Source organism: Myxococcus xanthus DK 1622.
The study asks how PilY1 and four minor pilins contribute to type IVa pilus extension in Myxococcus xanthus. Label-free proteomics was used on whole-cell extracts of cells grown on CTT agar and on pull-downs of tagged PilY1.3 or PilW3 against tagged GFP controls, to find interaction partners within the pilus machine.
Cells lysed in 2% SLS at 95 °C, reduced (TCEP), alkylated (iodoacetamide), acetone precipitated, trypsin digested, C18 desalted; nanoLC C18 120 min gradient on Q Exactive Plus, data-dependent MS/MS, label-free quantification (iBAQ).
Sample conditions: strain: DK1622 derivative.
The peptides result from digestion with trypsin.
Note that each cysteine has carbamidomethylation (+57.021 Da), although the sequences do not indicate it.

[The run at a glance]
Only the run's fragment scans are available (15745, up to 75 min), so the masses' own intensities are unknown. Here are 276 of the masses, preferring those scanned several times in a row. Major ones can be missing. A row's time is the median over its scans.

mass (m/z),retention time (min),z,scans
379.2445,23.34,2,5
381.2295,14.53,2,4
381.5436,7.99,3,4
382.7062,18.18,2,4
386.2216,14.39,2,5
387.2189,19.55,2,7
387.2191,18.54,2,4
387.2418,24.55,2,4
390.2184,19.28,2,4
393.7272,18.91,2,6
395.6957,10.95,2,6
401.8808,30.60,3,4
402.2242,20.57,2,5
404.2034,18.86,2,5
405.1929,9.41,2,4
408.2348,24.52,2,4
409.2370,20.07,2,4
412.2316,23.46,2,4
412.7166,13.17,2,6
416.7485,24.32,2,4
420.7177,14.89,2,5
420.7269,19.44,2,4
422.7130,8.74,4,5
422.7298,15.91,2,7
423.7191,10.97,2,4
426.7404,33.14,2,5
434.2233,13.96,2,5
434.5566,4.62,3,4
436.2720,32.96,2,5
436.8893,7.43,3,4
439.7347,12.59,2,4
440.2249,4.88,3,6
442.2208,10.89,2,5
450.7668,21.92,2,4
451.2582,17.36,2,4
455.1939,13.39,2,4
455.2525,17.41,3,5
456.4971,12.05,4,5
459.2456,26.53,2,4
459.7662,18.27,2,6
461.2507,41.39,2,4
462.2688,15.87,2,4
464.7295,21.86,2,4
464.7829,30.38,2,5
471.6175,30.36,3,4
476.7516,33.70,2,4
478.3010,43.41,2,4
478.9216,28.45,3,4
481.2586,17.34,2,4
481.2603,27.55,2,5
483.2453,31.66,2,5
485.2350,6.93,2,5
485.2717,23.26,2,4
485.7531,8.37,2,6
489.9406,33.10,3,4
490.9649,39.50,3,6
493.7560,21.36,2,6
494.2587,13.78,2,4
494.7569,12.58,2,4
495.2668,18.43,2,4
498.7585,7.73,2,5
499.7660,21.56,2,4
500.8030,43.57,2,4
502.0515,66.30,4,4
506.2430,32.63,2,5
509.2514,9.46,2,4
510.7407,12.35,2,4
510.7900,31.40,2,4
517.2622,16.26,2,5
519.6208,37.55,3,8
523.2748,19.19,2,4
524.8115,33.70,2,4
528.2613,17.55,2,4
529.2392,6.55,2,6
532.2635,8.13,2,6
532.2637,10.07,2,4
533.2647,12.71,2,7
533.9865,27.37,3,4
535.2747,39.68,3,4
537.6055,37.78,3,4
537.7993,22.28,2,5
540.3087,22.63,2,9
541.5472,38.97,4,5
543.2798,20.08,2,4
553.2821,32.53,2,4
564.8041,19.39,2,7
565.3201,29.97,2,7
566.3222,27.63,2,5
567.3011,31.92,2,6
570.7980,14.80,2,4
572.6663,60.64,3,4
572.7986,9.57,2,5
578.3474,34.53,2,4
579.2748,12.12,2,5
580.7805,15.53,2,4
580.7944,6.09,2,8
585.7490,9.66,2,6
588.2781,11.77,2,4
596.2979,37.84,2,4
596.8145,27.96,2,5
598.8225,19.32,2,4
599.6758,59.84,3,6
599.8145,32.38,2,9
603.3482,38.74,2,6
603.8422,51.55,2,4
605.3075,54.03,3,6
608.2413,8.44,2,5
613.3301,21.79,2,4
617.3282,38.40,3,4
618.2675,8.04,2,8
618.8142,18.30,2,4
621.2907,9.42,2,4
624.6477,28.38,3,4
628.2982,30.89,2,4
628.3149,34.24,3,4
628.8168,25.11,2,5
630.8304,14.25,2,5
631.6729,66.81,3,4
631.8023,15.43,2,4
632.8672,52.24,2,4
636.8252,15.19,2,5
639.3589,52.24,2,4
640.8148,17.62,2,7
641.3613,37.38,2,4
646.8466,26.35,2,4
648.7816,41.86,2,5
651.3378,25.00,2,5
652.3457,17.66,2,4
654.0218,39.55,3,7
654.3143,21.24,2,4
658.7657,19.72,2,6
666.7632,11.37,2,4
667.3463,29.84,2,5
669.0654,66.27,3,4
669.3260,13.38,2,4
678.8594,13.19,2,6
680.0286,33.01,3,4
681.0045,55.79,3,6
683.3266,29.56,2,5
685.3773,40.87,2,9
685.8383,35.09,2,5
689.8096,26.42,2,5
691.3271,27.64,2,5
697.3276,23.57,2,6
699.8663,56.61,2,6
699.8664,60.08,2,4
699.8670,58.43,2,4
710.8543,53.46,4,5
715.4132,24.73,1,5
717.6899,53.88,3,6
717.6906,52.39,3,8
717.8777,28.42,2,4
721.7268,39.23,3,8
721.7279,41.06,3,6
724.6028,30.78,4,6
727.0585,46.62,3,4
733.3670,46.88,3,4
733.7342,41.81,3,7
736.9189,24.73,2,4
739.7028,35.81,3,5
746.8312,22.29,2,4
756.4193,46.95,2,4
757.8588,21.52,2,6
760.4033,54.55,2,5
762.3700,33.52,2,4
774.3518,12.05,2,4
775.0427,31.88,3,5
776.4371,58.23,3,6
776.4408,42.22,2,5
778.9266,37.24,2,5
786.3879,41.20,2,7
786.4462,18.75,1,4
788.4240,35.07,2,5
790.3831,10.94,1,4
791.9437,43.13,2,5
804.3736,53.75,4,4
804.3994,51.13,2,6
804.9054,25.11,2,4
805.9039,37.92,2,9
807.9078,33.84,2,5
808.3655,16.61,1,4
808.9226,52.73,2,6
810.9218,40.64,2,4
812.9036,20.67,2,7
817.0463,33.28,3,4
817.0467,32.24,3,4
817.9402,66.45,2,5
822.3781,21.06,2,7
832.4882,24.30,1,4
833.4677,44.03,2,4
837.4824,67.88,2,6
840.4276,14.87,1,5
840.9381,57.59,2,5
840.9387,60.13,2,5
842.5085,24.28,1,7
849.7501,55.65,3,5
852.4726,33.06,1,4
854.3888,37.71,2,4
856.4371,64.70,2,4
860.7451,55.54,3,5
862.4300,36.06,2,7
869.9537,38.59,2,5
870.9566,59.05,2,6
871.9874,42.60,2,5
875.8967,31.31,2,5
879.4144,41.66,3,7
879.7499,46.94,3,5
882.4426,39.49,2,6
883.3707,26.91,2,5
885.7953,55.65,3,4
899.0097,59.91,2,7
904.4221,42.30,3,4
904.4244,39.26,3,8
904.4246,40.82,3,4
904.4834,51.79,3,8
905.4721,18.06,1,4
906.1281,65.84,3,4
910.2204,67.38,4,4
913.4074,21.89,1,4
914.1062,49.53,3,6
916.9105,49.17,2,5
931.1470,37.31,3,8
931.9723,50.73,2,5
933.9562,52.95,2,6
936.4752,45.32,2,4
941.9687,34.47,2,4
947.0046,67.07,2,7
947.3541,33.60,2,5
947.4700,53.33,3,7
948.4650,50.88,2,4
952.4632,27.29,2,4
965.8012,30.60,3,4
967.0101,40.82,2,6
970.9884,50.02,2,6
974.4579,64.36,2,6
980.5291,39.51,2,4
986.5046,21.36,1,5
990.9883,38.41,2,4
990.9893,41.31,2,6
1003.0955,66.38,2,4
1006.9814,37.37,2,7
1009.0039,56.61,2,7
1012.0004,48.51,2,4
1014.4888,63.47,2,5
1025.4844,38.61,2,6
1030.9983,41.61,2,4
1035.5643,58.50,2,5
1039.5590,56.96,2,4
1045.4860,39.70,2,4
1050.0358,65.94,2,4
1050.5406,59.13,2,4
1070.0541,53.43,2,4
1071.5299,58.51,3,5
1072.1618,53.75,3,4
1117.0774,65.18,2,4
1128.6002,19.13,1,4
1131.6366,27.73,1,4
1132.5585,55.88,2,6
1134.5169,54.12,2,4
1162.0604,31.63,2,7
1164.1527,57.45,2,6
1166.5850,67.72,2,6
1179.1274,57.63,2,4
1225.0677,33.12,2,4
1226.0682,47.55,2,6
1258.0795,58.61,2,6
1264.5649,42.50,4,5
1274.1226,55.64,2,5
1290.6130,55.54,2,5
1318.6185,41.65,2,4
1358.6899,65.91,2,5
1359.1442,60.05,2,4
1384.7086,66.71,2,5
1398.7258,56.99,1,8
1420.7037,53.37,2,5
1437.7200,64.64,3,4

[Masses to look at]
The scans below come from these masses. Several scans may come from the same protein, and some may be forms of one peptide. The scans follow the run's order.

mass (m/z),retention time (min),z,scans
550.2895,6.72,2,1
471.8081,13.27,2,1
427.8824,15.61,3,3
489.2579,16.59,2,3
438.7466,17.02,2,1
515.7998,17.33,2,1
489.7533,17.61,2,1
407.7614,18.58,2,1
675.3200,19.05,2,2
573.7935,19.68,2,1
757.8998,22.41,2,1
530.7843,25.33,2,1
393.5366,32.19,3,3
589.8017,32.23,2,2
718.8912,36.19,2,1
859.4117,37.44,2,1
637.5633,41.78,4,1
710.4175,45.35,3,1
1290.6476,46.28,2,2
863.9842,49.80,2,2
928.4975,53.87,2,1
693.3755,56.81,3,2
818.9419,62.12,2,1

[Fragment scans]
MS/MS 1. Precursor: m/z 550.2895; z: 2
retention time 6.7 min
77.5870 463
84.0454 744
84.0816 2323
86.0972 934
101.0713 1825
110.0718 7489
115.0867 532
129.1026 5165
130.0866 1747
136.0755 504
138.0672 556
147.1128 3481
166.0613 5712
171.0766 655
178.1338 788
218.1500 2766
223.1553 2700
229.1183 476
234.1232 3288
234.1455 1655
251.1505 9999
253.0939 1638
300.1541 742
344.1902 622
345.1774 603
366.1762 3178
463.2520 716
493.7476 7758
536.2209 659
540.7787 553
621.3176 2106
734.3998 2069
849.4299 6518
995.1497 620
Match: LHDLASTQSK
Estimated confidence: 0.99
Close rivals: nothing close
Protein: oxoglutarate dehydrogenase (succinyl-transferring) (sucA, Q1CZK3)
Fragment matches: 147.1128 (y1), 234.1455 (y2), 463.2520 (y4), 621.3176 (y6), 734.3998 (y7), 849.4299 (y8), 493.7476 (y9(2+)), 251.1505 (b2), 366.1762 (b3), 129.1026 (y1-18), 130.0866 (y1-17), 344.1902 (y3-18), 345.1774 (y3-17), 223.1553 (a2), 229.1183 (DL internal), 253.0939 (HD internal), 300.1541 (DLA internal), 84.0454 (imm Q-17), 84.0816 (imm K-17), 86.0972 (imm L/I), 101.0713 (imm Q), 110.0718 (imm H)

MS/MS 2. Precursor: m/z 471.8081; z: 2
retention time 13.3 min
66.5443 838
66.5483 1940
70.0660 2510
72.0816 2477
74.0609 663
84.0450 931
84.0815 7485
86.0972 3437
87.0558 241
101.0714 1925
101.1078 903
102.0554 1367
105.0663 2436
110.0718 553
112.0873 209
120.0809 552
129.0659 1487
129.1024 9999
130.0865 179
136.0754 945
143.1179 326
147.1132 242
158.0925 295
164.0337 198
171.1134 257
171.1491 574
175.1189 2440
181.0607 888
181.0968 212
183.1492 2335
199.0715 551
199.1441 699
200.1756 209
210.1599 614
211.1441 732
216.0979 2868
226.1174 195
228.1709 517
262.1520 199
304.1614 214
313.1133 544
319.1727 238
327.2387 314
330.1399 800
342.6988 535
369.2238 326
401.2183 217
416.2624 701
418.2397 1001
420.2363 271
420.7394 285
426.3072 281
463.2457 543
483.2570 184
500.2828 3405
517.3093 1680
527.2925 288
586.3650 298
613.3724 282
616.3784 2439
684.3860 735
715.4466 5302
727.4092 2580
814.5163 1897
Match: KVVVVVGSR
Estimated confidence: 0.99
Close rivals: nothing close
Protein: Uncharacterized protein (MXAN_3989, Q1D5A4)
Fragment matches: 175.1189 (y1), 262.1520 (y2), 319.1727 (y3), 418.2397 (y4), 517.3093 (y5), 616.3784 (y6), 715.4466 (y7), 814.5163 (y8), 228.1709 (b2), 327.2387 (b3), 426.3072 (b4), 158.0925 (y1-17), 401.2183 (y4-17), 500.2828 (y5-17), 210.1599 (b2-18), 211.1441 (b2-17), 101.1078 (a1), 200.1756 (a2), 72.0816 (imm V), 84.0815 (imm K-17), 112.0873 (imm R-17)

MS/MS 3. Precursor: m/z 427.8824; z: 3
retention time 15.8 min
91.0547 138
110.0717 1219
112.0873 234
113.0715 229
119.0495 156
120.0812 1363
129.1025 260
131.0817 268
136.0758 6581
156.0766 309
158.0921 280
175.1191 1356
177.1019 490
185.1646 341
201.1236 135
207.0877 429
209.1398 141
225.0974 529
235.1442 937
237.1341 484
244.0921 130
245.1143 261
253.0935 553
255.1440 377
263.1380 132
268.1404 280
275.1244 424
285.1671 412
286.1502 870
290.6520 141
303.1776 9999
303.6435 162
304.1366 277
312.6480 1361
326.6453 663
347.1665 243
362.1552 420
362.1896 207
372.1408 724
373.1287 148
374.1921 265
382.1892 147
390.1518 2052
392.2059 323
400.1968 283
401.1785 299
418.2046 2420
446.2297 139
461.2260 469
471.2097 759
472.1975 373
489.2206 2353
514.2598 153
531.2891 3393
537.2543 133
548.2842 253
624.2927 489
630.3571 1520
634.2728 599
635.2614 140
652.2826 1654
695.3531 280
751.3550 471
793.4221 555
Match: YGRLM(ox)GGAIDGR
Estimated confidence: 0.35
Close rivals: nothing close
Protein: TonB domain protein (MXAN_6997, Q1CWW3), if the peptide is right
Fragment matches: 175.1191 (y1), 347.1665 (y3), 531.2891 (y5), 751.3550 (b7), 158.0921 (y1-17), 514.2598 (y5-17), 286.1502 (y6-17(2+)), 112.0873 (imm R-17), 136.0758 (imm Y)

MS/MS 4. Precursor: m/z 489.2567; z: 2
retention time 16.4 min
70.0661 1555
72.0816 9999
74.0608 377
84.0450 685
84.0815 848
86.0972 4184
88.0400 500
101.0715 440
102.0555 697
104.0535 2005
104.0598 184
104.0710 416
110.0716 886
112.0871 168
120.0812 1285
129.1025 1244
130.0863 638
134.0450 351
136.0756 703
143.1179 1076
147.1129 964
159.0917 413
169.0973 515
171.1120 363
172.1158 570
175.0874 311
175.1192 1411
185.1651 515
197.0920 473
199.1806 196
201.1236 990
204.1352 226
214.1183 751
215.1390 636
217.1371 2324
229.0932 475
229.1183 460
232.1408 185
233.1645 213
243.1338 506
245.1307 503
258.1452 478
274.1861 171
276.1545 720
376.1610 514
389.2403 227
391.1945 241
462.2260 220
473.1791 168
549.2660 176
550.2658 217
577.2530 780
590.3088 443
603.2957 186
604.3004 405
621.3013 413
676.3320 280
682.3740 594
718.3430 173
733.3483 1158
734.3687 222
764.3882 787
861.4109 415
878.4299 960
Match: VNNNFIEK
Estimated confidence: 0.99
Close rivals: nothing close
Protein: Uncharacterized protein (MXAN_4448, Q1D404)
Fragment matches: 147.1129 (y1), 276.1545 (y2), 389.2403 (y3), 764.3882 (y6), 878.4299 (y7), 214.1183 (b2), 129.1025 (y1-18), 130.0863 (y1-17), 258.1452 (y2-18), 861.4109 (y7-17), 197.0920 (b2-17), 215.1390 (IE-28 internal), 229.0932 (NN internal), 243.1338 (IE internal), 376.1610 (NNF internal), 72.0816 (imm V), 84.0450 (imm E-18), 84.0815 (imm K-17), 86.0972 (imm L/I), 102.0555 (imm E), 120.0812 (imm F)

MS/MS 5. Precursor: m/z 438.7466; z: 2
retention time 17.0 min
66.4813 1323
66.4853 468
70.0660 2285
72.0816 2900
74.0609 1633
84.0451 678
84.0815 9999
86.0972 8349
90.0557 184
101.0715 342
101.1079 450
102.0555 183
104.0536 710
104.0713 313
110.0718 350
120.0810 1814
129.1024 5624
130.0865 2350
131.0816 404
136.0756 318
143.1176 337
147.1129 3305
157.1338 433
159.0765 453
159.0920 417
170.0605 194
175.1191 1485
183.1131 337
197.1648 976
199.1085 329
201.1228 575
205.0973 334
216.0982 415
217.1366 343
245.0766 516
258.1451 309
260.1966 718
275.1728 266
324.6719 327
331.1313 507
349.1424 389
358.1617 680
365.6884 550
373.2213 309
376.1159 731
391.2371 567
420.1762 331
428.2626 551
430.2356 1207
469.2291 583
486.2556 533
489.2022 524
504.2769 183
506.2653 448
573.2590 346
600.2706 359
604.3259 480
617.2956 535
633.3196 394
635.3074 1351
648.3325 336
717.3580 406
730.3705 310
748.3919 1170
Match: KIEDMIK
Estimated confidence: 0.99
Close rivals: nothing close
Protein: Small ribosomal subunit protein uS19 (rpsS, Q1D771)
Fragment matches: 147.1129 (y1), 260.1966 (y2), 391.2371 (y3), 506.2653 (y4), 635.3074 (y5), 748.3919 (y6), 486.2556 (b4), 617.2956 (b5), 129.1024 (y1-18), 130.0865 (y1-17), 469.2291 (b4-17), 600.2706 (b5-17), 101.1079 (a1), 430.2356 (precursor-17(2+)), 358.1617 (IED internal), 376.1159 (EDM internal), 489.2022 (IEDM internal), 84.0451 (imm E-18), 84.0815 (imm K-17), 86.0972 (imm L/I), 102.0555 (imm E), 104.0536 (imm M)

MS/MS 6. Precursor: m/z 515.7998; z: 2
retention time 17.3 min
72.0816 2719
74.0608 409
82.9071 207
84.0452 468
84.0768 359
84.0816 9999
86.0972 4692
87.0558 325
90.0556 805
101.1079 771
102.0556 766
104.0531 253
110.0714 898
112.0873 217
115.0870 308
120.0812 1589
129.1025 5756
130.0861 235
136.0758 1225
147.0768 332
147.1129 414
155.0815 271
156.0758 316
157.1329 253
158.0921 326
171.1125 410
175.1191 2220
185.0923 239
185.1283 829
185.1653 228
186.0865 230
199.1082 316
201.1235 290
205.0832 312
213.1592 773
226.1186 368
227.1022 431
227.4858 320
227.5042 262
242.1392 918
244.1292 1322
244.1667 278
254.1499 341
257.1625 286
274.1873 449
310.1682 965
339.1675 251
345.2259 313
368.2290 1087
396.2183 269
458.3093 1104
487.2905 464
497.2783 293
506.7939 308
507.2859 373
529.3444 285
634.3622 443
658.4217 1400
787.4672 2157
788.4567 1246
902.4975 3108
Match: KDESIAIVR
Estimated confidence: 0.99
Close rivals: nothing close
Protein: oxoglutarate dehydrogenase (succinyl-transferring) (sucA, Q1CZK3)
Fragment matches: 175.1191 (y1), 274.1873 (y2), 458.3093 (y4), 658.4217 (y6), 787.4672 (y7), 902.4975 (y8), 244.1292 (b2), 158.0921 (y1-17), 257.1625 (y2-17), 226.1186 (b2-18), 227.1022 (b2-17), 101.1079 (a1), 506.7939 (precursor-18(2+)), 507.2859 (precursor-17(2+)), 72.0816 (imm V), 84.0452 (imm E-18), 84.0816 (imm K-17), 86.0972 (imm L/I), 102.0556 (imm E), 112.0873 (imm R-17)

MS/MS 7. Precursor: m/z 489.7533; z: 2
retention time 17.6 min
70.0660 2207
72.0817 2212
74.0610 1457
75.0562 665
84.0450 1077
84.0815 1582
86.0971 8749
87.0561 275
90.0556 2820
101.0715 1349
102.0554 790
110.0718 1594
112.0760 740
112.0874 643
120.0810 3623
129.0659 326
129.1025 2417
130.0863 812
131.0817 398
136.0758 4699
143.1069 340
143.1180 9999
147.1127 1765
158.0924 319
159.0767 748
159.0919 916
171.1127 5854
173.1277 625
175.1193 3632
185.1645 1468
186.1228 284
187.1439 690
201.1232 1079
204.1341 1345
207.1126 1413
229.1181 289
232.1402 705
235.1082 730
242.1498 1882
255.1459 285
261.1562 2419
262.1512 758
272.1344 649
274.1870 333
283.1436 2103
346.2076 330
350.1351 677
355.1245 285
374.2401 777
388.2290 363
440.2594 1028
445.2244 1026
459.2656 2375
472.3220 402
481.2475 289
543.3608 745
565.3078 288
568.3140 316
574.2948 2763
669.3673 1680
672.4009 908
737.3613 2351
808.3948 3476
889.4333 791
Match: GIAYDAVNR
Estimated confidence: 0.99
Close rivals: nothing close
Protein: Lipoprotein (MXAN_2866, Q1D8E6)
Fragment matches: 175.1193 (y1), 388.2290 (y3), 459.2656 (y4), 574.2948 (y5), 737.3613 (y6), 808.3948 (y7), 171.1127 (b2), 242.1498 (b3), 158.0924 (y1-17), 272.1344 (y2-17), 143.1180 (a2), 207.1126 (AY-28 internal), 235.1082 (AY internal), 350.1351 (AYD internal), 72.0817 (imm V), 86.0971 (imm L/I), 87.0561 (imm N), 112.0874 (imm R-17), 136.0758 (imm Y)

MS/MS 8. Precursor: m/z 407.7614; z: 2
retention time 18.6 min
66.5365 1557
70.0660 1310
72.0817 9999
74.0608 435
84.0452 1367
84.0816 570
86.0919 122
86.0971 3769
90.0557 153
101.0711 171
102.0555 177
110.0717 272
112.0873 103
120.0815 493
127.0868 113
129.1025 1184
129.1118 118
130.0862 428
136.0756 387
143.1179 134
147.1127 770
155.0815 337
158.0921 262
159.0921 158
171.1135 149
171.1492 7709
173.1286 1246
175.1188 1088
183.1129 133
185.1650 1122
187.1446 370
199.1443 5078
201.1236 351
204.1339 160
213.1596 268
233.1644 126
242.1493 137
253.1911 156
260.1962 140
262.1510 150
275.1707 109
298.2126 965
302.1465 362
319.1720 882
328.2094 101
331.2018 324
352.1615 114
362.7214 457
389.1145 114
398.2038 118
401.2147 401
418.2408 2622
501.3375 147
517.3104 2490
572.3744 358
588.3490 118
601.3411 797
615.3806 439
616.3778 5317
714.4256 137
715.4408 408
Compared with scan 2, the neutral mass is about 128.09 Da lighter. The peaks in common include that scan's y1, y2, y3, y4, y5, y6 and y7. Shifted by that mass: that scan's b3 to 199.1443 (b2 here), b4 to 298.2126 (b3 here).
Match: VVVVVGSR
Estimated confidence: 0.99
Close rivals: nothing close
Protein: Uncharacterized protein (MXAN_3989, Q1D5A4)
Fragment matches: 175.1188 (y1), 262.1510 (y2), 319.1720 (y3), 418.2408 (y4), 517.3104 (y5), 616.3778 (y6), 715.4408 (y7), 199.1443 (b2), 298.2126 (b3), 158.0921 (y1-17), 302.1465 (y3-17), 401.2147 (y4-17), 171.1492 (a2), 72.0817 (imm V), 112.0873 (imm R-17), 129.1118 (imm R)

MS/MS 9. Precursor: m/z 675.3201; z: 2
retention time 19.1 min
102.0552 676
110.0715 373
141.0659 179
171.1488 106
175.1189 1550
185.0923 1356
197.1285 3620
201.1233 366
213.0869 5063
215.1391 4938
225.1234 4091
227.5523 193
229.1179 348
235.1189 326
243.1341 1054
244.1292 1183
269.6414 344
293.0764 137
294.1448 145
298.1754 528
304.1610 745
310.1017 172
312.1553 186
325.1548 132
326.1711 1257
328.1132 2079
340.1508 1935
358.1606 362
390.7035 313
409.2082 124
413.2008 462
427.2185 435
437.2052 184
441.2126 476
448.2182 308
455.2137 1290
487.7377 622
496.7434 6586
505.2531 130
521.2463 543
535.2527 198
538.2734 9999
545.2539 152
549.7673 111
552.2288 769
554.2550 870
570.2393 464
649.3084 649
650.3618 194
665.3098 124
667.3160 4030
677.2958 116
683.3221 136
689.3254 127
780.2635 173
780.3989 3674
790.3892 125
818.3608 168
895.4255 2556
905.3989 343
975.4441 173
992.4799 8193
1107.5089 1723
Match: ELDPDIEPHER
Estimated confidence: 0.99
Close rivals: nothing close
Protein: Lipoprotein (MXAN_4747, Q1D364)
Fragment matches: 175.1189 (y1), 304.1610 (y2), 538.2734 (y4), 667.3160 (y5), 780.3989 (y6), 390.7035 (y6(2+)), 895.4255 (y7), 448.2182 (y7(2+)), 992.4799 (y8), 496.7434 (y8(2+)), 1107.5089 (y9), 554.2550 (y9(2+)), 243.1341 (b2), 358.1606 (b3), 455.2137 (b4), 570.2393 (b5), 683.3221 (b6), 521.2463 (y4-17), 649.3084 (y5-18), 325.1548 (y5-18(2+)), 975.4441 (y8-17), 487.7377 (y8-18(2+)), 545.2539 (y9-18(2+)), 225.1234 (b2-18), 340.1508 (b3-18), 437.2052 (b4-18), 552.2288 (b5-18), 665.3098 (b6-18), 102.0552 (a1), 215.1391 (a2), 427.2185 (a4), 185.0923 (DP-28 internal), 201.1233 (LD-28 internal), 213.0869 (DP internal), 229.1179 (LD internal), 235.1189 (PH internal), 326.1711 (LDP internal), 328.1132 (DPD internal), 689.3254 (PDIEPH internal), 110.0715 (imm H)

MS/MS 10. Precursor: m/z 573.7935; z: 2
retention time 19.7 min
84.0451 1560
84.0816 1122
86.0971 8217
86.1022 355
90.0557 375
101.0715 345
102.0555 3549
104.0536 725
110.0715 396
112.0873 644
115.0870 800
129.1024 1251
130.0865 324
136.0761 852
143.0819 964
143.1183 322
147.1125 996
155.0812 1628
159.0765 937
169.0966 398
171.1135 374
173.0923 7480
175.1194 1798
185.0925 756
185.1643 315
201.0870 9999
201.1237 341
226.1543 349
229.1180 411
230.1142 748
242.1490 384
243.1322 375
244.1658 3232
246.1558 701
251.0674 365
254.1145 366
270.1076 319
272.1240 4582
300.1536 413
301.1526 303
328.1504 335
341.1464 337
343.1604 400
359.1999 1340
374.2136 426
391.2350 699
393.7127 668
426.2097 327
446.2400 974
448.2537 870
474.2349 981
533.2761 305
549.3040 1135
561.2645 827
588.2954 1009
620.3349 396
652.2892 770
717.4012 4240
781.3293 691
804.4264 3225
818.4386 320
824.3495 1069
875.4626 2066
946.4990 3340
Match: AEAASPATGFPK
Estimated confidence: 0.99
Close rivals: nothing close
Protein: oxoglutarate dehydrogenase (succinyl-transferring) (sucA, Q1CZK3)
Fragment matches: 147.1125 (y1), 244.1658 (y2), 391.2350 (y3), 448.2537 (y4), 549.3040 (y5), 620.3349 (y6), 717.4012 (y7), 359.1999 (y7(2+)), 804.4264 (y8), 875.4626 (y9), 946.4990 (y10), 201.0870 (b2), 272.1240 (b3), 343.1604 (b4), 129.1024 (y1-18), 130.0865 (y1-17), 226.1543 (y2-18), 393.7127 (y8-18(2+)), 254.1145 (b3-18), 173.0923 (a2), 115.0870 (AA-28 internal), 143.0819 (AA internal), 159.0765 (AS internal), 169.0966 (PA internal), 185.0925 (SP internal), 230.1142 (AAS internal), 474.2349 (PATGF internal), 84.0451 (imm E-18), 84.0816 (imm K-17), 102.0555 (imm E)

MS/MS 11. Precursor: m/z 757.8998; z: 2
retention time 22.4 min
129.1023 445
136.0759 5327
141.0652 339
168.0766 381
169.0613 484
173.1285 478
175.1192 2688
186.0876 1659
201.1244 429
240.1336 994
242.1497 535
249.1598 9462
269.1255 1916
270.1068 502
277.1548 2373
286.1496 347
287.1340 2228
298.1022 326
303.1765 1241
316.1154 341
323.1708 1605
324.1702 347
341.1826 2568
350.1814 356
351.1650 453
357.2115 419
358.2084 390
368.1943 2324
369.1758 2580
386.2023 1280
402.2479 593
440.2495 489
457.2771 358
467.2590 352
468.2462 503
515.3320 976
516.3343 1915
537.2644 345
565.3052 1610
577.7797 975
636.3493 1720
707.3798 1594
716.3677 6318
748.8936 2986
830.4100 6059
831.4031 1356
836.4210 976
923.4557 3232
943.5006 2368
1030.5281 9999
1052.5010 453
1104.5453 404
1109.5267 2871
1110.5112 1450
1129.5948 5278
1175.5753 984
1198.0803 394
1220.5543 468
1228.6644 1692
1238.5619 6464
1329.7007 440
Match: QGTVVSINPSTGAQR
Estimated confidence: 0.99
Close rivals: nothing close
Protein: Lipoprotein (MXAN_2866, Q1D8E6)
Fragment matches: 175.1192 (y1), 303.1765 (y2), 716.3677 (y7), 830.4100 (y8), 943.5006 (y9), 1030.5281 (y10), 1129.5948 (y11), 565.3052 (y11(2+)), 1228.6644 (y12), 1329.7007 (y13), 186.0876 (b2), 287.1340 (b3), 386.2023 (b4), 286.1496 (y2-17), 168.0766 (b2-18), 169.0613 (b2-17), 269.1255 (b3-18), 270.1068 (b3-17), 368.1943 (b4-18), 369.1758 (b4-17), 467.2590 (b5-18), 468.2462 (b5-17), 358.2084 (a4), 748.8936 (precursor-18(2+)), 173.1285 (TV-28 internal), 201.1244 (TV internal), 357.2115 (GTVV internal)
Likely also present: YIEGESEAAYVQR/2 at m/z 757.86, with 277.1548 (b2), 402.2479 (y3), 636.3493 (y5), 707.3798 (y6), 836.4210 (y7), 923.4557 (y8), 1052.5010 (y9), 1109.5267 (y10), 1238.5619 (y11)

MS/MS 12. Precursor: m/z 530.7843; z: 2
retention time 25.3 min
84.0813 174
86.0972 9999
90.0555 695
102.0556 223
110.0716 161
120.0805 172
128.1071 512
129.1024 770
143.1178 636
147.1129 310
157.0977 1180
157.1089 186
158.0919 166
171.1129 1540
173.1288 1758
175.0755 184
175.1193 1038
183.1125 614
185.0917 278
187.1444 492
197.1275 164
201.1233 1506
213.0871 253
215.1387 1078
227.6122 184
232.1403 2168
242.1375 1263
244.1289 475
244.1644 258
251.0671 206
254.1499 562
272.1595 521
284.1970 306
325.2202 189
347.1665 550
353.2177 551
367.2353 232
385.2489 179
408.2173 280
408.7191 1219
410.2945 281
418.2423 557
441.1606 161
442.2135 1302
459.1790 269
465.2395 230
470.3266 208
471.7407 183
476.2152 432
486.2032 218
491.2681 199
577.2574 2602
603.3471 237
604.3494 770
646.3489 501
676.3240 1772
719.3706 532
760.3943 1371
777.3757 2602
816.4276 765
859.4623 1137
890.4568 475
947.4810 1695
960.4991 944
Match: IGLTVTEDGR
Estimated confidence: 0.99
Close rivals: nothing close
Protein: Lipoprotein (MXAN_2866, Q1D8E6)
Fragment matches: 175.1193 (y1), 232.1403 (y2), 347.1665 (y3), 476.2152 (y4), 577.2574 (y5), 676.3240 (y6), 777.3757 (y7), 890.4568 (y8), 947.4810 (y9), 171.1129 (b2), 284.1970 (b3), 385.2489 (b4), 157.1089 (y1-18), 158.0919 (y1-17), 459.1790 (y4-17), 465.2395 (y9-18(2+)), 367.2353 (b4-18), 143.1178 (a2), 173.1288 (TV-28 internal), 183.1125 (TV-18 internal), 187.1444 (LT-28 internal), 197.1275 (LT-18 internal), 201.1233 (TV internal), 215.1387 (LT internal), 254.1499 (GLT-18 internal), 272.1595 (GLT internal), 86.0972 (imm L/I), 102.0556 (imm E)

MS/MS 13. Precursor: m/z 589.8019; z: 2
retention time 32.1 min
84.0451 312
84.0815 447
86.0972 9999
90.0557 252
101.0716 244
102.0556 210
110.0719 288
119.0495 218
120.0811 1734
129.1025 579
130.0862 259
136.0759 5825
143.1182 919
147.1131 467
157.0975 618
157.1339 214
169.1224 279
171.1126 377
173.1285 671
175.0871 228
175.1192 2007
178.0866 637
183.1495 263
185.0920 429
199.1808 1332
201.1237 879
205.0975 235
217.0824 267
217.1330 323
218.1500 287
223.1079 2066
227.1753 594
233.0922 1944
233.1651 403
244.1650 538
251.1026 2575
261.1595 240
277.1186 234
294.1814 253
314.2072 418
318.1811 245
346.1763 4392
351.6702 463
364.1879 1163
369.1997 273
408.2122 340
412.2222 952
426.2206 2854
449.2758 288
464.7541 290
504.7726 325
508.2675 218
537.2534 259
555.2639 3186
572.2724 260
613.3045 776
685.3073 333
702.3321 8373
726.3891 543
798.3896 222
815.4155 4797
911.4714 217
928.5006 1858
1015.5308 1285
Match: YSLLFEGGHR
Estimated confidence: 0.99
Close rivals: nothing close
Protein: Lipoprotein (MXAN_4747, Q1D364)
Fragment matches: 175.1192 (y1), 369.1997 (y3), 426.2206 (y4), 555.2639 (y5), 702.3321 (y6), 351.6702 (y6(2+)), 815.4155 (y7), 408.2122 (y7(2+)), 928.5006 (y8), 464.7541 (y8(2+)), 1015.5308 (y9), 508.2675 (y9(2+)), 251.1026 (b2), 364.1879 (b3), 537.2534 (y5-18), 685.3073 (y6-17), 798.3896 (y7-17), 911.4714 (y8-17), 233.0922 (b2-18), 346.1763 (b3-18), 223.1079 (a2), 173.1285 (SL-28 internal), 199.1808 (LL-28 internal), 201.1237 (SL internal), 227.1753 (LL internal), 233.1651 (LF-28 internal), 261.1595 (LF internal), 277.1186 (FE internal), 314.2072 (SLL internal), 84.0451 (imm E-18), 86.0972 (imm L/I), 102.0556 (imm E), 110.0719 (imm H), 120.0811 (imm F), 136.0759 (imm Y)

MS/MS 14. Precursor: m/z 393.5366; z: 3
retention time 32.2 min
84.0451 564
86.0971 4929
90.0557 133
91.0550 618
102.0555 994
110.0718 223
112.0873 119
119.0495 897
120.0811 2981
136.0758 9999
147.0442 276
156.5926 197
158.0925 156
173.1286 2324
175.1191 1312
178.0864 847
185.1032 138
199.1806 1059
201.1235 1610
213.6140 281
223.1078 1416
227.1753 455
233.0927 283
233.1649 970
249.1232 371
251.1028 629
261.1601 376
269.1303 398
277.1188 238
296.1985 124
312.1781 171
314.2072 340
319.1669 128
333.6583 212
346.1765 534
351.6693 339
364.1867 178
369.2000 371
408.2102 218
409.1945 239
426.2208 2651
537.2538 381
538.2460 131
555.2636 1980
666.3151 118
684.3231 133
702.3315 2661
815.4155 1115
Same neutral mass as scan 13, in a different charge state and at about the same time. Shared peaks include scan 13's y1, y3, y4, y5, y6, y6(2+), y7 and y7(2+).
Match: YSLLFEGGHR
Estimated confidence: 0.99
Close rivals: nothing close
Protein: Lipoprotein (MXAN_4747, Q1D364)
Fragment matches: 175.1191 (y1), 312.1781 (y2), 156.5926 (y2(2+)), 369.2000 (y3), 185.1032 (y3(2+)), 426.2208 (y4), 213.6140 (y4(2+)), 555.2636 (y5), 702.3315 (y6), 351.6693 (y6(2+)), 815.4155 (y7), 408.2102 (y7(2+)), 251.1028 (b2), 364.1867 (b3), 158.0925 (y1-17), 409.1945 (y4-17), 537.2538 (y5-18), 269.1303 (y5-18(2+)), 684.3231 (y6-18), 233.0927 (b2-18), 346.1765 (b3-18), 223.1078 (a2), 173.1286 (SL-28 internal), 199.1806 (LL-28 internal), 201.1235 (SL internal), 227.1753 (LL internal), 233.1649 (LF-28 internal), 249.1232 (FE-28 internal), 261.1601 (LF internal), 277.1188 (FE internal), 296.1985 (SLL-18 internal), 314.2072 (SLL internal), 84.0451 (imm E-18), 86.0971 (imm L/I), 102.0555 (imm E), 110.0718 (imm H), 112.0873 (imm R-17), 120.0811 (imm F), 136.0758 (imm Y)

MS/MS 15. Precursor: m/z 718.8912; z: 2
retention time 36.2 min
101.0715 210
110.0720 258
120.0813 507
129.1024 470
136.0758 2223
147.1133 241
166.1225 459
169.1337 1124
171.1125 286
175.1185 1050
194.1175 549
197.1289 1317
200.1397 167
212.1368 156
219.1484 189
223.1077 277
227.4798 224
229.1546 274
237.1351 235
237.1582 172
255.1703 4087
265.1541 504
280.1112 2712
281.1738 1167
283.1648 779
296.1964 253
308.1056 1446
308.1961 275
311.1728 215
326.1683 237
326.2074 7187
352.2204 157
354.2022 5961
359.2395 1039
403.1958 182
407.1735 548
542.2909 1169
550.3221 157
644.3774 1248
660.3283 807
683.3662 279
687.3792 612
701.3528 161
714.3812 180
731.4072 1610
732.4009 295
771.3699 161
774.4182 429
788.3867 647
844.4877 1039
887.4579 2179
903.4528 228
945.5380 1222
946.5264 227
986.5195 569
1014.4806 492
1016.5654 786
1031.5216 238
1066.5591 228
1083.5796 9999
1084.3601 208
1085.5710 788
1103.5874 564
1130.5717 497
Match: LGYSATLSPSATLR
Estimated confidence: 0.99
Close rivals: nothing close
Protein: TonB domain protein (MXAN_6997, Q1CWW3)
Fragment matches: 175.1185 (y1), 644.3774 (y6), 731.4072 (y7), 844.4877 (y8), 945.5380 (y9), 1016.5654 (y10), 1103.5874 (y11), 171.1125 (b2), 714.3812 (y7-17), 403.1958 (b4-18), 136.0758 (imm Y)

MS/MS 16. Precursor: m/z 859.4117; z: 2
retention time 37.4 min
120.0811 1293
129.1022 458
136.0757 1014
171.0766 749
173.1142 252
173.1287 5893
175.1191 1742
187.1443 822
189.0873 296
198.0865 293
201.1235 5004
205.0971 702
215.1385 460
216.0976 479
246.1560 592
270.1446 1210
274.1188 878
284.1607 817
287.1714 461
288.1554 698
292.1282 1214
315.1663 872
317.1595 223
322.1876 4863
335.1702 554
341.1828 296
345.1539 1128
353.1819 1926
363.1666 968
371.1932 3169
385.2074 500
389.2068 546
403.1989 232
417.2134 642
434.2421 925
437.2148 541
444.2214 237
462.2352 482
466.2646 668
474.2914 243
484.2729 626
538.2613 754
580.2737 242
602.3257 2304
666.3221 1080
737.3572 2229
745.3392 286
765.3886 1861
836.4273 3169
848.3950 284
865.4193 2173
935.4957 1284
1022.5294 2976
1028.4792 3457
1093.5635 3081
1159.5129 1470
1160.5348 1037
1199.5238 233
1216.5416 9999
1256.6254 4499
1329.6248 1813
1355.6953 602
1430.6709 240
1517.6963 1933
Match: TVSTIGMYQAQTDFR
Estimated confidence: 0.99
Close rivals: nothing close
Protein: Uncharacterized protein (MXAN_3989, Q1D5A4)
Fragment matches: 175.1191 (y1), 322.1876 (y2), 437.2148 (y3), 538.2613 (y4), 666.3221 (y5), 737.3572 (y6), 865.4193 (y7), 1028.4792 (y8), 1159.5129 (y9), 1216.5416 (y10), 1329.6248 (y11), 1430.6709 (y12), 1517.6963 (y13), 201.1235 (b2), 288.1554 (b3), 389.2068 (b4), 848.3950 (y7-17), 1199.5238 (y10-17), 270.1446 (b3-18), 371.1932 (b4-18), 484.2729 (b5-18), 173.1287 (a2), 171.0766 (ST-18 internal), 187.1443 (TI-28 internal), 189.0873 (ST internal), 215.1385 (TI internal), 292.1282 (YQ internal), 363.1666 (YQA internal), 403.1989 (TIGM internal), 120.0811 (imm F), 136.0757 (imm Y)

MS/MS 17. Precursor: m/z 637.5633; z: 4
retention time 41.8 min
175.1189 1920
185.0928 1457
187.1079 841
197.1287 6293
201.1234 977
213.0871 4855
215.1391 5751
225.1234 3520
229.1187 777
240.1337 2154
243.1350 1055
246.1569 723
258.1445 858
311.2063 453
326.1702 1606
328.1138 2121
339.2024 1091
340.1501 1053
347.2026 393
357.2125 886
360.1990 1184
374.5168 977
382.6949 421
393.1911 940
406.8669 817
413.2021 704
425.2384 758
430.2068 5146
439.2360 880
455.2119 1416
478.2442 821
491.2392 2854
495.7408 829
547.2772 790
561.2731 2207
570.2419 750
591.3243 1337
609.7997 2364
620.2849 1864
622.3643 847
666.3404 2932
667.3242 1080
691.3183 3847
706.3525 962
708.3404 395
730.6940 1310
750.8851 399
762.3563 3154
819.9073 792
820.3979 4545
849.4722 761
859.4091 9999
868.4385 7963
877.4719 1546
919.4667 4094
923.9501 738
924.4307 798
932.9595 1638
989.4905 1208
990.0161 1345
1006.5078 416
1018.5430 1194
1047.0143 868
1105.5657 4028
Against scan 9, the neutral mass is about 1197.60 Da heavier. Shared peaks include that scan's b2, b4, b5 and y1. Shifted by that mass, divided by the ion's charge: that scan's y6(2+) to 989.4905 (y17(2+) here), y7(2+) to 1047.0143 (y18(2+) here).
Match: ELDPDIEPHERFPIPAAEMNAR
Estimated confidence: 0.99
Close rivals: nothing close
Protein: Lipoprotein (MXAN_4747, Q1D364)
Fragment matches: 175.1189 (y1), 246.1569 (y2), 360.1990 (y3), 491.2392 (y4), 620.2849 (y5), 691.3183 (y6), 762.3563 (y7), 859.4091 (y8), 430.2068 (y8(2+)), 819.9073 (y14(2+)), 868.4385 (y15(2+)), 932.9595 (y16(2+)), 989.4905 (y17(2+)), 1047.0143 (y18(2+)), 730.6940 (y19(3+)), 243.1350 (b2), 455.2119 (b4), 570.2419 (b5), 923.9501 (y16-18(2+)), 225.1234 (b2-18), 340.1501 (b3-18), 215.1391 (a2), 185.0928 (DP-28 internal), 201.1234 (LD-28 internal), 213.0871 (DP internal), 229.1187 (LD internal), 240.1337 (PAA internal), 326.1702 (LDP internal), 328.1138 (DPD internal)
Likely also present: AVSVVNDLMTAR/2 at m/z 638.34, with 258.1445 (b3), 347.2026 (y3), 357.2125 (b4), 478.2442 (y4), 591.3243 (y5), 706.3525 (y6), 820.3979 (y7), 919.4667 (y8), 1105.5657 (y10)

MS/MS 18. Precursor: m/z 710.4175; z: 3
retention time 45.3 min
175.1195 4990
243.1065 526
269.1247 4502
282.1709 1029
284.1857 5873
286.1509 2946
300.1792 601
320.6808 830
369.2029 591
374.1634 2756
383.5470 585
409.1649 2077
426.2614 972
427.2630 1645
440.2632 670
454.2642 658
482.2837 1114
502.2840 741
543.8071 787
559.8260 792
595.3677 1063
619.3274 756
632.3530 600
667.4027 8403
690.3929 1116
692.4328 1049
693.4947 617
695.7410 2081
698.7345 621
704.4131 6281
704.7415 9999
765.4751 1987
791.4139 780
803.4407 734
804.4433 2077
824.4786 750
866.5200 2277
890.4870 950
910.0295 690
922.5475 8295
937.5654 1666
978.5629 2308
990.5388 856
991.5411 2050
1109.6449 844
Match: ERPTRPAVLTAATGLLLGHR
Estimated confidence: 0.99
Close rivals: nothing close
Protein: Lipoprotein (MXAN_4747, Q1D364)
Fragment matches: 175.1195 (y1), 369.2029 (y3), 482.2837 (y4), 595.3677 (y5), 765.4751 (y7), 866.5200 (y8), 937.5654 (y9), 1109.6449 (y11), 922.5475 (y18(2+)), 667.4027 (y19(3+)), 286.1509 (b2), 320.6808 (b5(2+)), 454.2642 (b8(2+)), 824.4786 (b16(2+)), 269.1247 (b2-17), 791.4139 (b7-17), 890.4870 (b8-17), 502.2840 (b9-17(2+)), 704.4131 (precursor-18(3+)), 704.7415 (precursor-17(3+))

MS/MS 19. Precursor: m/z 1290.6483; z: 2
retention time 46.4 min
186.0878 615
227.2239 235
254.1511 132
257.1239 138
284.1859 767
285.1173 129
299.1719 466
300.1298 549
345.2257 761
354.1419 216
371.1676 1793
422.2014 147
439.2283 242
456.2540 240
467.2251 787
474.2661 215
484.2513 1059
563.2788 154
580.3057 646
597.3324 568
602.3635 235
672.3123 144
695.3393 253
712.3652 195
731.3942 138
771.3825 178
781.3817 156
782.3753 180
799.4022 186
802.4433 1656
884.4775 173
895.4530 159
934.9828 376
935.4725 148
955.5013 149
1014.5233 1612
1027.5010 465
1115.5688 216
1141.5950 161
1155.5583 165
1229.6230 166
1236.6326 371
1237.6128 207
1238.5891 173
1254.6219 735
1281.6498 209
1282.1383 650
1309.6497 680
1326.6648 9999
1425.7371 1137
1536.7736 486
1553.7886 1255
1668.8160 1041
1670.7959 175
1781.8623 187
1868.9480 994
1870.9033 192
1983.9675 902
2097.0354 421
Match: NANALLDSLDQVPNTPDAEKEGLR
Estimated confidence: 0.99
Close rivals: nothing close
Protein: Lipoprotein (MXAN_4747, Q1D364)
Fragment matches: 345.2257 (y3), 474.2661 (y4), 602.3635 (y5), 731.3942 (y6), 802.4433 (y7), 1014.5233 (y9), 1115.5688 (y10), 1229.6230 (y11), 1326.6648 (y12), 1425.7371 (y13), 1553.7886 (y14), 1668.8160 (y15), 1868.9480 (y17), 934.9828 (y17(2+)), 1983.9675 (y18), 2097.0354 (y19), 186.0878 (b2), 300.1298 (b3), 371.1676 (b4), 484.2513 (b5), 597.3324 (b6), 712.3652 (b7), 799.4022 (b8), 1027.5010 (b10), 1155.5583 (b11), 1254.6219 (b12), 456.2540 (y4-18), 1309.6497 (y12-17), 1536.7736 (y14-17), 354.1419 (b4-17), 467.2251 (b5-17), 580.3057 (b6-17), 695.3393 (b7-17), 781.3817 (b8-18), 782.3753 (b8-17), 895.4530 (b9-17), 1236.6326 (b12-18), 1237.6128 (b12-17), 1281.6498 (precursor-18(2+)), 1282.1383 (precursor-17(2+)), 257.1239 (ANA internal), 299.1719 (NAL internal), 439.2283 (QVPN internal)

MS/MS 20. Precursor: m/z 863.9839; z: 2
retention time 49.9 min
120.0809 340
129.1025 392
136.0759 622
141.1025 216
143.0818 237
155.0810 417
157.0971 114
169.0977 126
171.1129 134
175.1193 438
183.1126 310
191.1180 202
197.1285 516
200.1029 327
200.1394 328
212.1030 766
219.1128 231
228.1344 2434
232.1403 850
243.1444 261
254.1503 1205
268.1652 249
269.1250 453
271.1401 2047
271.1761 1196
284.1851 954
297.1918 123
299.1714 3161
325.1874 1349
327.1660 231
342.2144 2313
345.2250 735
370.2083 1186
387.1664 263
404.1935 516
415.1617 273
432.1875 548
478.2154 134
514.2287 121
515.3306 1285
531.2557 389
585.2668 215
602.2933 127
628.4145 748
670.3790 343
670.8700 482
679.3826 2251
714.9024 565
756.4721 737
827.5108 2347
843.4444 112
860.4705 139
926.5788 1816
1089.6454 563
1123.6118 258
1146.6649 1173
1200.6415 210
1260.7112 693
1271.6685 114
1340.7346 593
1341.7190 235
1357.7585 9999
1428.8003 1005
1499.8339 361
Match: AGVAAPNGYVAQLGIIGR
Estimated confidence: 0.99
Close rivals: nothing close
Protein: Lipoprotein (MXAN_4747, Q1D364)
Fragment matches: 175.1193 (y1), 232.1403 (y2), 345.2250 (y3), 515.3306 (y5), 628.4145 (y6), 756.4721 (y7), 827.5108 (y8), 926.5788 (y9), 1089.6454 (y10), 1146.6649 (y11), 1260.7112 (y12), 1357.7585 (y13), 679.3826 (y13(2+)), 1428.8003 (y14), 714.9024 (y14(2+)), 1499.8339 (y15), 228.1344 (b3), 299.1714 (b4), 370.2083 (b5), 1340.7346 (y13-17), 670.8700 (y13-17(2+)), 200.1394 (a3), 271.1761 (a4), 342.2144 (a5), 129.1025 (GV-28 internal), 141.1025 (AP-28 internal), 143.0818 (AA internal), 157.0971 (GV internal), 169.0977 (AP internal), 171.1129 (VA internal), 200.1029 (AQ internal), 212.1030 (PN internal), 269.1250 (PNG internal), 432.1875 (PNGY internal), 531.2557 (PNGYV internal), 602.2933 (PNGYVA internal), 136.0759 (imm Y)

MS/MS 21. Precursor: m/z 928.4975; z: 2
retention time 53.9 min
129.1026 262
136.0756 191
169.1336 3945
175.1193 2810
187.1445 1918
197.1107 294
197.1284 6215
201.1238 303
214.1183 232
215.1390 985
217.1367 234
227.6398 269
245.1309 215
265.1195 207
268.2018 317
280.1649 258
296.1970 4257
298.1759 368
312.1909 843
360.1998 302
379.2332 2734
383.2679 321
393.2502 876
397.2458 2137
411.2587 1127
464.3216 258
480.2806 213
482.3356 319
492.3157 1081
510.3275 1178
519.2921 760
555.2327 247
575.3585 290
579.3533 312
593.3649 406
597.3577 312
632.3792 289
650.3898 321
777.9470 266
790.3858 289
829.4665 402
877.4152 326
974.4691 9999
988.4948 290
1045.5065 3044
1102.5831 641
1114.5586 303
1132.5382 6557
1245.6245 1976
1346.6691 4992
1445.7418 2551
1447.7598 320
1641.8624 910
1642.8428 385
Match: TLPVVTLSAPSGGWTVDR
Estimated confidence: 0.99
Close rivals: nothing close
Protein: DUF2135 domain-containing protein (MXAN_0582, Q1DES3)
Fragment matches: 175.1193 (y1), 790.3858 (y7), 877.4152 (y8), 974.4691 (y9), 1045.5065 (y10), 1132.5382 (y11), 1245.6245 (y12), 1346.6691 (y13), 1445.7418 (y14), 1641.8624 (y16), 215.1390 (b2), 312.1909 (b3), 411.2587 (b4), 510.3275 (b5), 197.1284 (b2-18), 393.2502 (b4-18), 492.3157 (b5-18), 593.3649 (b6-18), 187.1445 (a2), 383.2679 (a4), 482.3356 (a5), 201.1238 (VT internal), 296.1970 (PVV internal), 397.2458 (PVVT internal), 597.3577 (PVVTLS internal)

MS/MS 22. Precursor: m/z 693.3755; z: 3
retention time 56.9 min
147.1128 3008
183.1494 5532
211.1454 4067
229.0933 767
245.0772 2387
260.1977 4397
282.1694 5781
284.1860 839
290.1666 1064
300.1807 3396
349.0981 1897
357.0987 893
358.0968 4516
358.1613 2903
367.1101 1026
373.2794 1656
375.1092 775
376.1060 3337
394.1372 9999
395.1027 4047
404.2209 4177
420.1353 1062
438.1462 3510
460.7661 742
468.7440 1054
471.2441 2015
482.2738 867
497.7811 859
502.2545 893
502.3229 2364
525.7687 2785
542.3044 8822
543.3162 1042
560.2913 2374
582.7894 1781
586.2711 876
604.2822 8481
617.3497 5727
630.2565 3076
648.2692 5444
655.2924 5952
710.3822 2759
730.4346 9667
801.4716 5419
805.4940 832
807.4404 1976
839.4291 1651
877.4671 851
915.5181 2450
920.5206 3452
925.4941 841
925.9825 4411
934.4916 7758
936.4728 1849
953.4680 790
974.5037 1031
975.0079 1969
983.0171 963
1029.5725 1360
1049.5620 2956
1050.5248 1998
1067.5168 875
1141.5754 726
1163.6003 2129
Match: LPPRLDIDENNALDELLK
Estimated confidence: 0.99
Close rivals: nothing close
Protein: Lipoprotein (MXAN_4747, Q1D364)
Fragment matches: 147.1128 (y1), 260.1977 (y2), 373.2794 (y3), 502.3229 (y4), 617.3497 (y5), 730.4346 (y6), 801.4716 (y7), 915.5181 (y8), 934.4916 (y16(2+)), 983.0171 (y17(2+)), 211.1454 (b2), 805.4940 (b7), 920.5206 (b8), 460.7661 (b8(2+)), 1049.5620 (b9), 1163.6003 (b10), 1141.5754 (y10-17), 925.4941 (y16-18(2+)), 925.9825 (y16-17(2+)), 974.5037 (y17-17(2+)), 183.1494 (a2), 358.1613 (IDE internal), 471.2441 (LDEL internal), 482.2738 (PRLD internal), 710.3822 (PRLDID internal), 975.0079 (y17-17(2+) isotope)

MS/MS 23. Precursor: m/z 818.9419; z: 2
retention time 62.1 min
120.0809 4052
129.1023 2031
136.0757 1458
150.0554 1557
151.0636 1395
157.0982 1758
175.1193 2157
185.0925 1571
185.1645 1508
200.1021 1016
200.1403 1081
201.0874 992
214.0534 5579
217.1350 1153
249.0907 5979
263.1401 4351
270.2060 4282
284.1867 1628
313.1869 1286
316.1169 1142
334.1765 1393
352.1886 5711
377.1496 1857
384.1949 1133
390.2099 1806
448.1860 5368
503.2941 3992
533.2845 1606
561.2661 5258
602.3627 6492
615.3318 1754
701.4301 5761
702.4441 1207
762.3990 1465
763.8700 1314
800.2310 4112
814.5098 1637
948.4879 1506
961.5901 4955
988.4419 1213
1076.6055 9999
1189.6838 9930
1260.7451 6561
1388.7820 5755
Match: TM(ox)QALDFLVVINTR
Estimated confidence: 0.99
Close rivals: nothing close
Protein: Lipoprotein (MXAN_4747, Q1D364)
Fragment matches: 175.1193 (y1), 390.2099 (y3), 503.2941 (y4), 602.3627 (y5), 701.4301 (y6), 814.5098 (y7), 961.5901 (y8), 1076.6055 (y9), 1388.7820 (y12), 249.0907 (b2), 377.1496 (b3), 448.1860 (b4), 561.2661 (b5), 185.0925 (b2-64), 200.1021 (QA internal), 313.1869 (QAL internal), 120.0809 (imm F)

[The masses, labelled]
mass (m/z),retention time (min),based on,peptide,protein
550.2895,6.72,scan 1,LHDLASTQSK,sucA
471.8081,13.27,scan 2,KVVVVVGSR,Uncharacterized protein (Q1D5A4)
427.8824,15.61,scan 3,YGRLM(ox)GGAIDGR (only a guess),"TonB domain protein (Q1CWW3), if the peptide is right"
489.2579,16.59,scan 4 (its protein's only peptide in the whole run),VNNNFIEK,Uncharacterized protein (Q1D404) (rests on one peptide)
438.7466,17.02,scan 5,KIEDMIK,rpsS
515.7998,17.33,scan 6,KDESIAIVR,sucA
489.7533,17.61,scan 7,GIAYDAVNR,Lipoprotein (Q1D8E6)
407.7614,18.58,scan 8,VVVVVGSR,Uncharacterized protein (Q1D5A4)
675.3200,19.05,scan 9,ELDPDIEPHER,Lipoprotein (Q1D364)
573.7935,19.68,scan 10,AEAASPATGFPK,sucA
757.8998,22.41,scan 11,QGTVVSINPSTGAQR,Lipoprotein (Q1D8E6)
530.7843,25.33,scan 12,IGLTVTEDGR,Lipoprotein (Q1D8E6)
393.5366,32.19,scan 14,YSLLFEGGHR,Lipoprotein (Q1D364)
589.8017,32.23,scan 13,YSLLFEGGHR,Lipoprotein (Q1D364)
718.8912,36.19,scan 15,LGYSATLSPSATLR,TonB domain protein (Q1CWW3)
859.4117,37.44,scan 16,TVSTIGMYQAQTDFR,Uncharacterized protein (Q1D5A4)
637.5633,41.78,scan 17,ELDPDIEPHERFPIPAAEMNAR,Lipoprotein (Q1D364)
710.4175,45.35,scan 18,ERPTRPAVLTAATGLLLGHR,Lipoprotein (Q1D364)
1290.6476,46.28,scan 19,NANALLDSLDQVPNTPDAEKEGLR,Lipoprotein (Q1D364)
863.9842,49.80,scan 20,AGVAAPNGYVAQLGIIGR,Lipoprotein (Q1D364)
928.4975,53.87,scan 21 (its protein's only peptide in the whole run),TLPVVTLSAPSGGWTVDR,DUF2135 domain-containing protein (Q1DES3) (rests on one peptide)
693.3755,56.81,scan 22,LPPRLDIDENNALDELLK,Lipoprotein (Q1D364)
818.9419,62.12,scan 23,TM(ox)QALDFLVVINTR,Lipoprotein (Q1D364)

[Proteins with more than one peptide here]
- Scans 1, 6 and 10: 3 peptides of oxoglutarate dehydrogenase (succinyl-transferring) (sucA, Q1CZK3). These scans cover residues 857-865, 910-919 and 930-941 of its 963 residues.
- Scans 2, 8 and 16: 3 peptides of Uncharacterized protein (MXAN_3989, Q1D5A4). These scans cover residues 60-68 and 176-190 of its 205 residues.
- Scans 7, 11 and 12: 3 peptides of Lipoprotein (MXAN_2866, Q1D8E6). These scans cover residues 137-146, 239-253 and 264-272 of its 297 residues.
- Scans 9, 13, 14, 17, 18, 19, 20, 22 and 23: 8 peptides of Lipoprotein (MXAN_4747, Q1D364). These scans cover residues 40-77, 119-142, 147-160, 379-396, 400-409 and 425-446 of its 447 residues.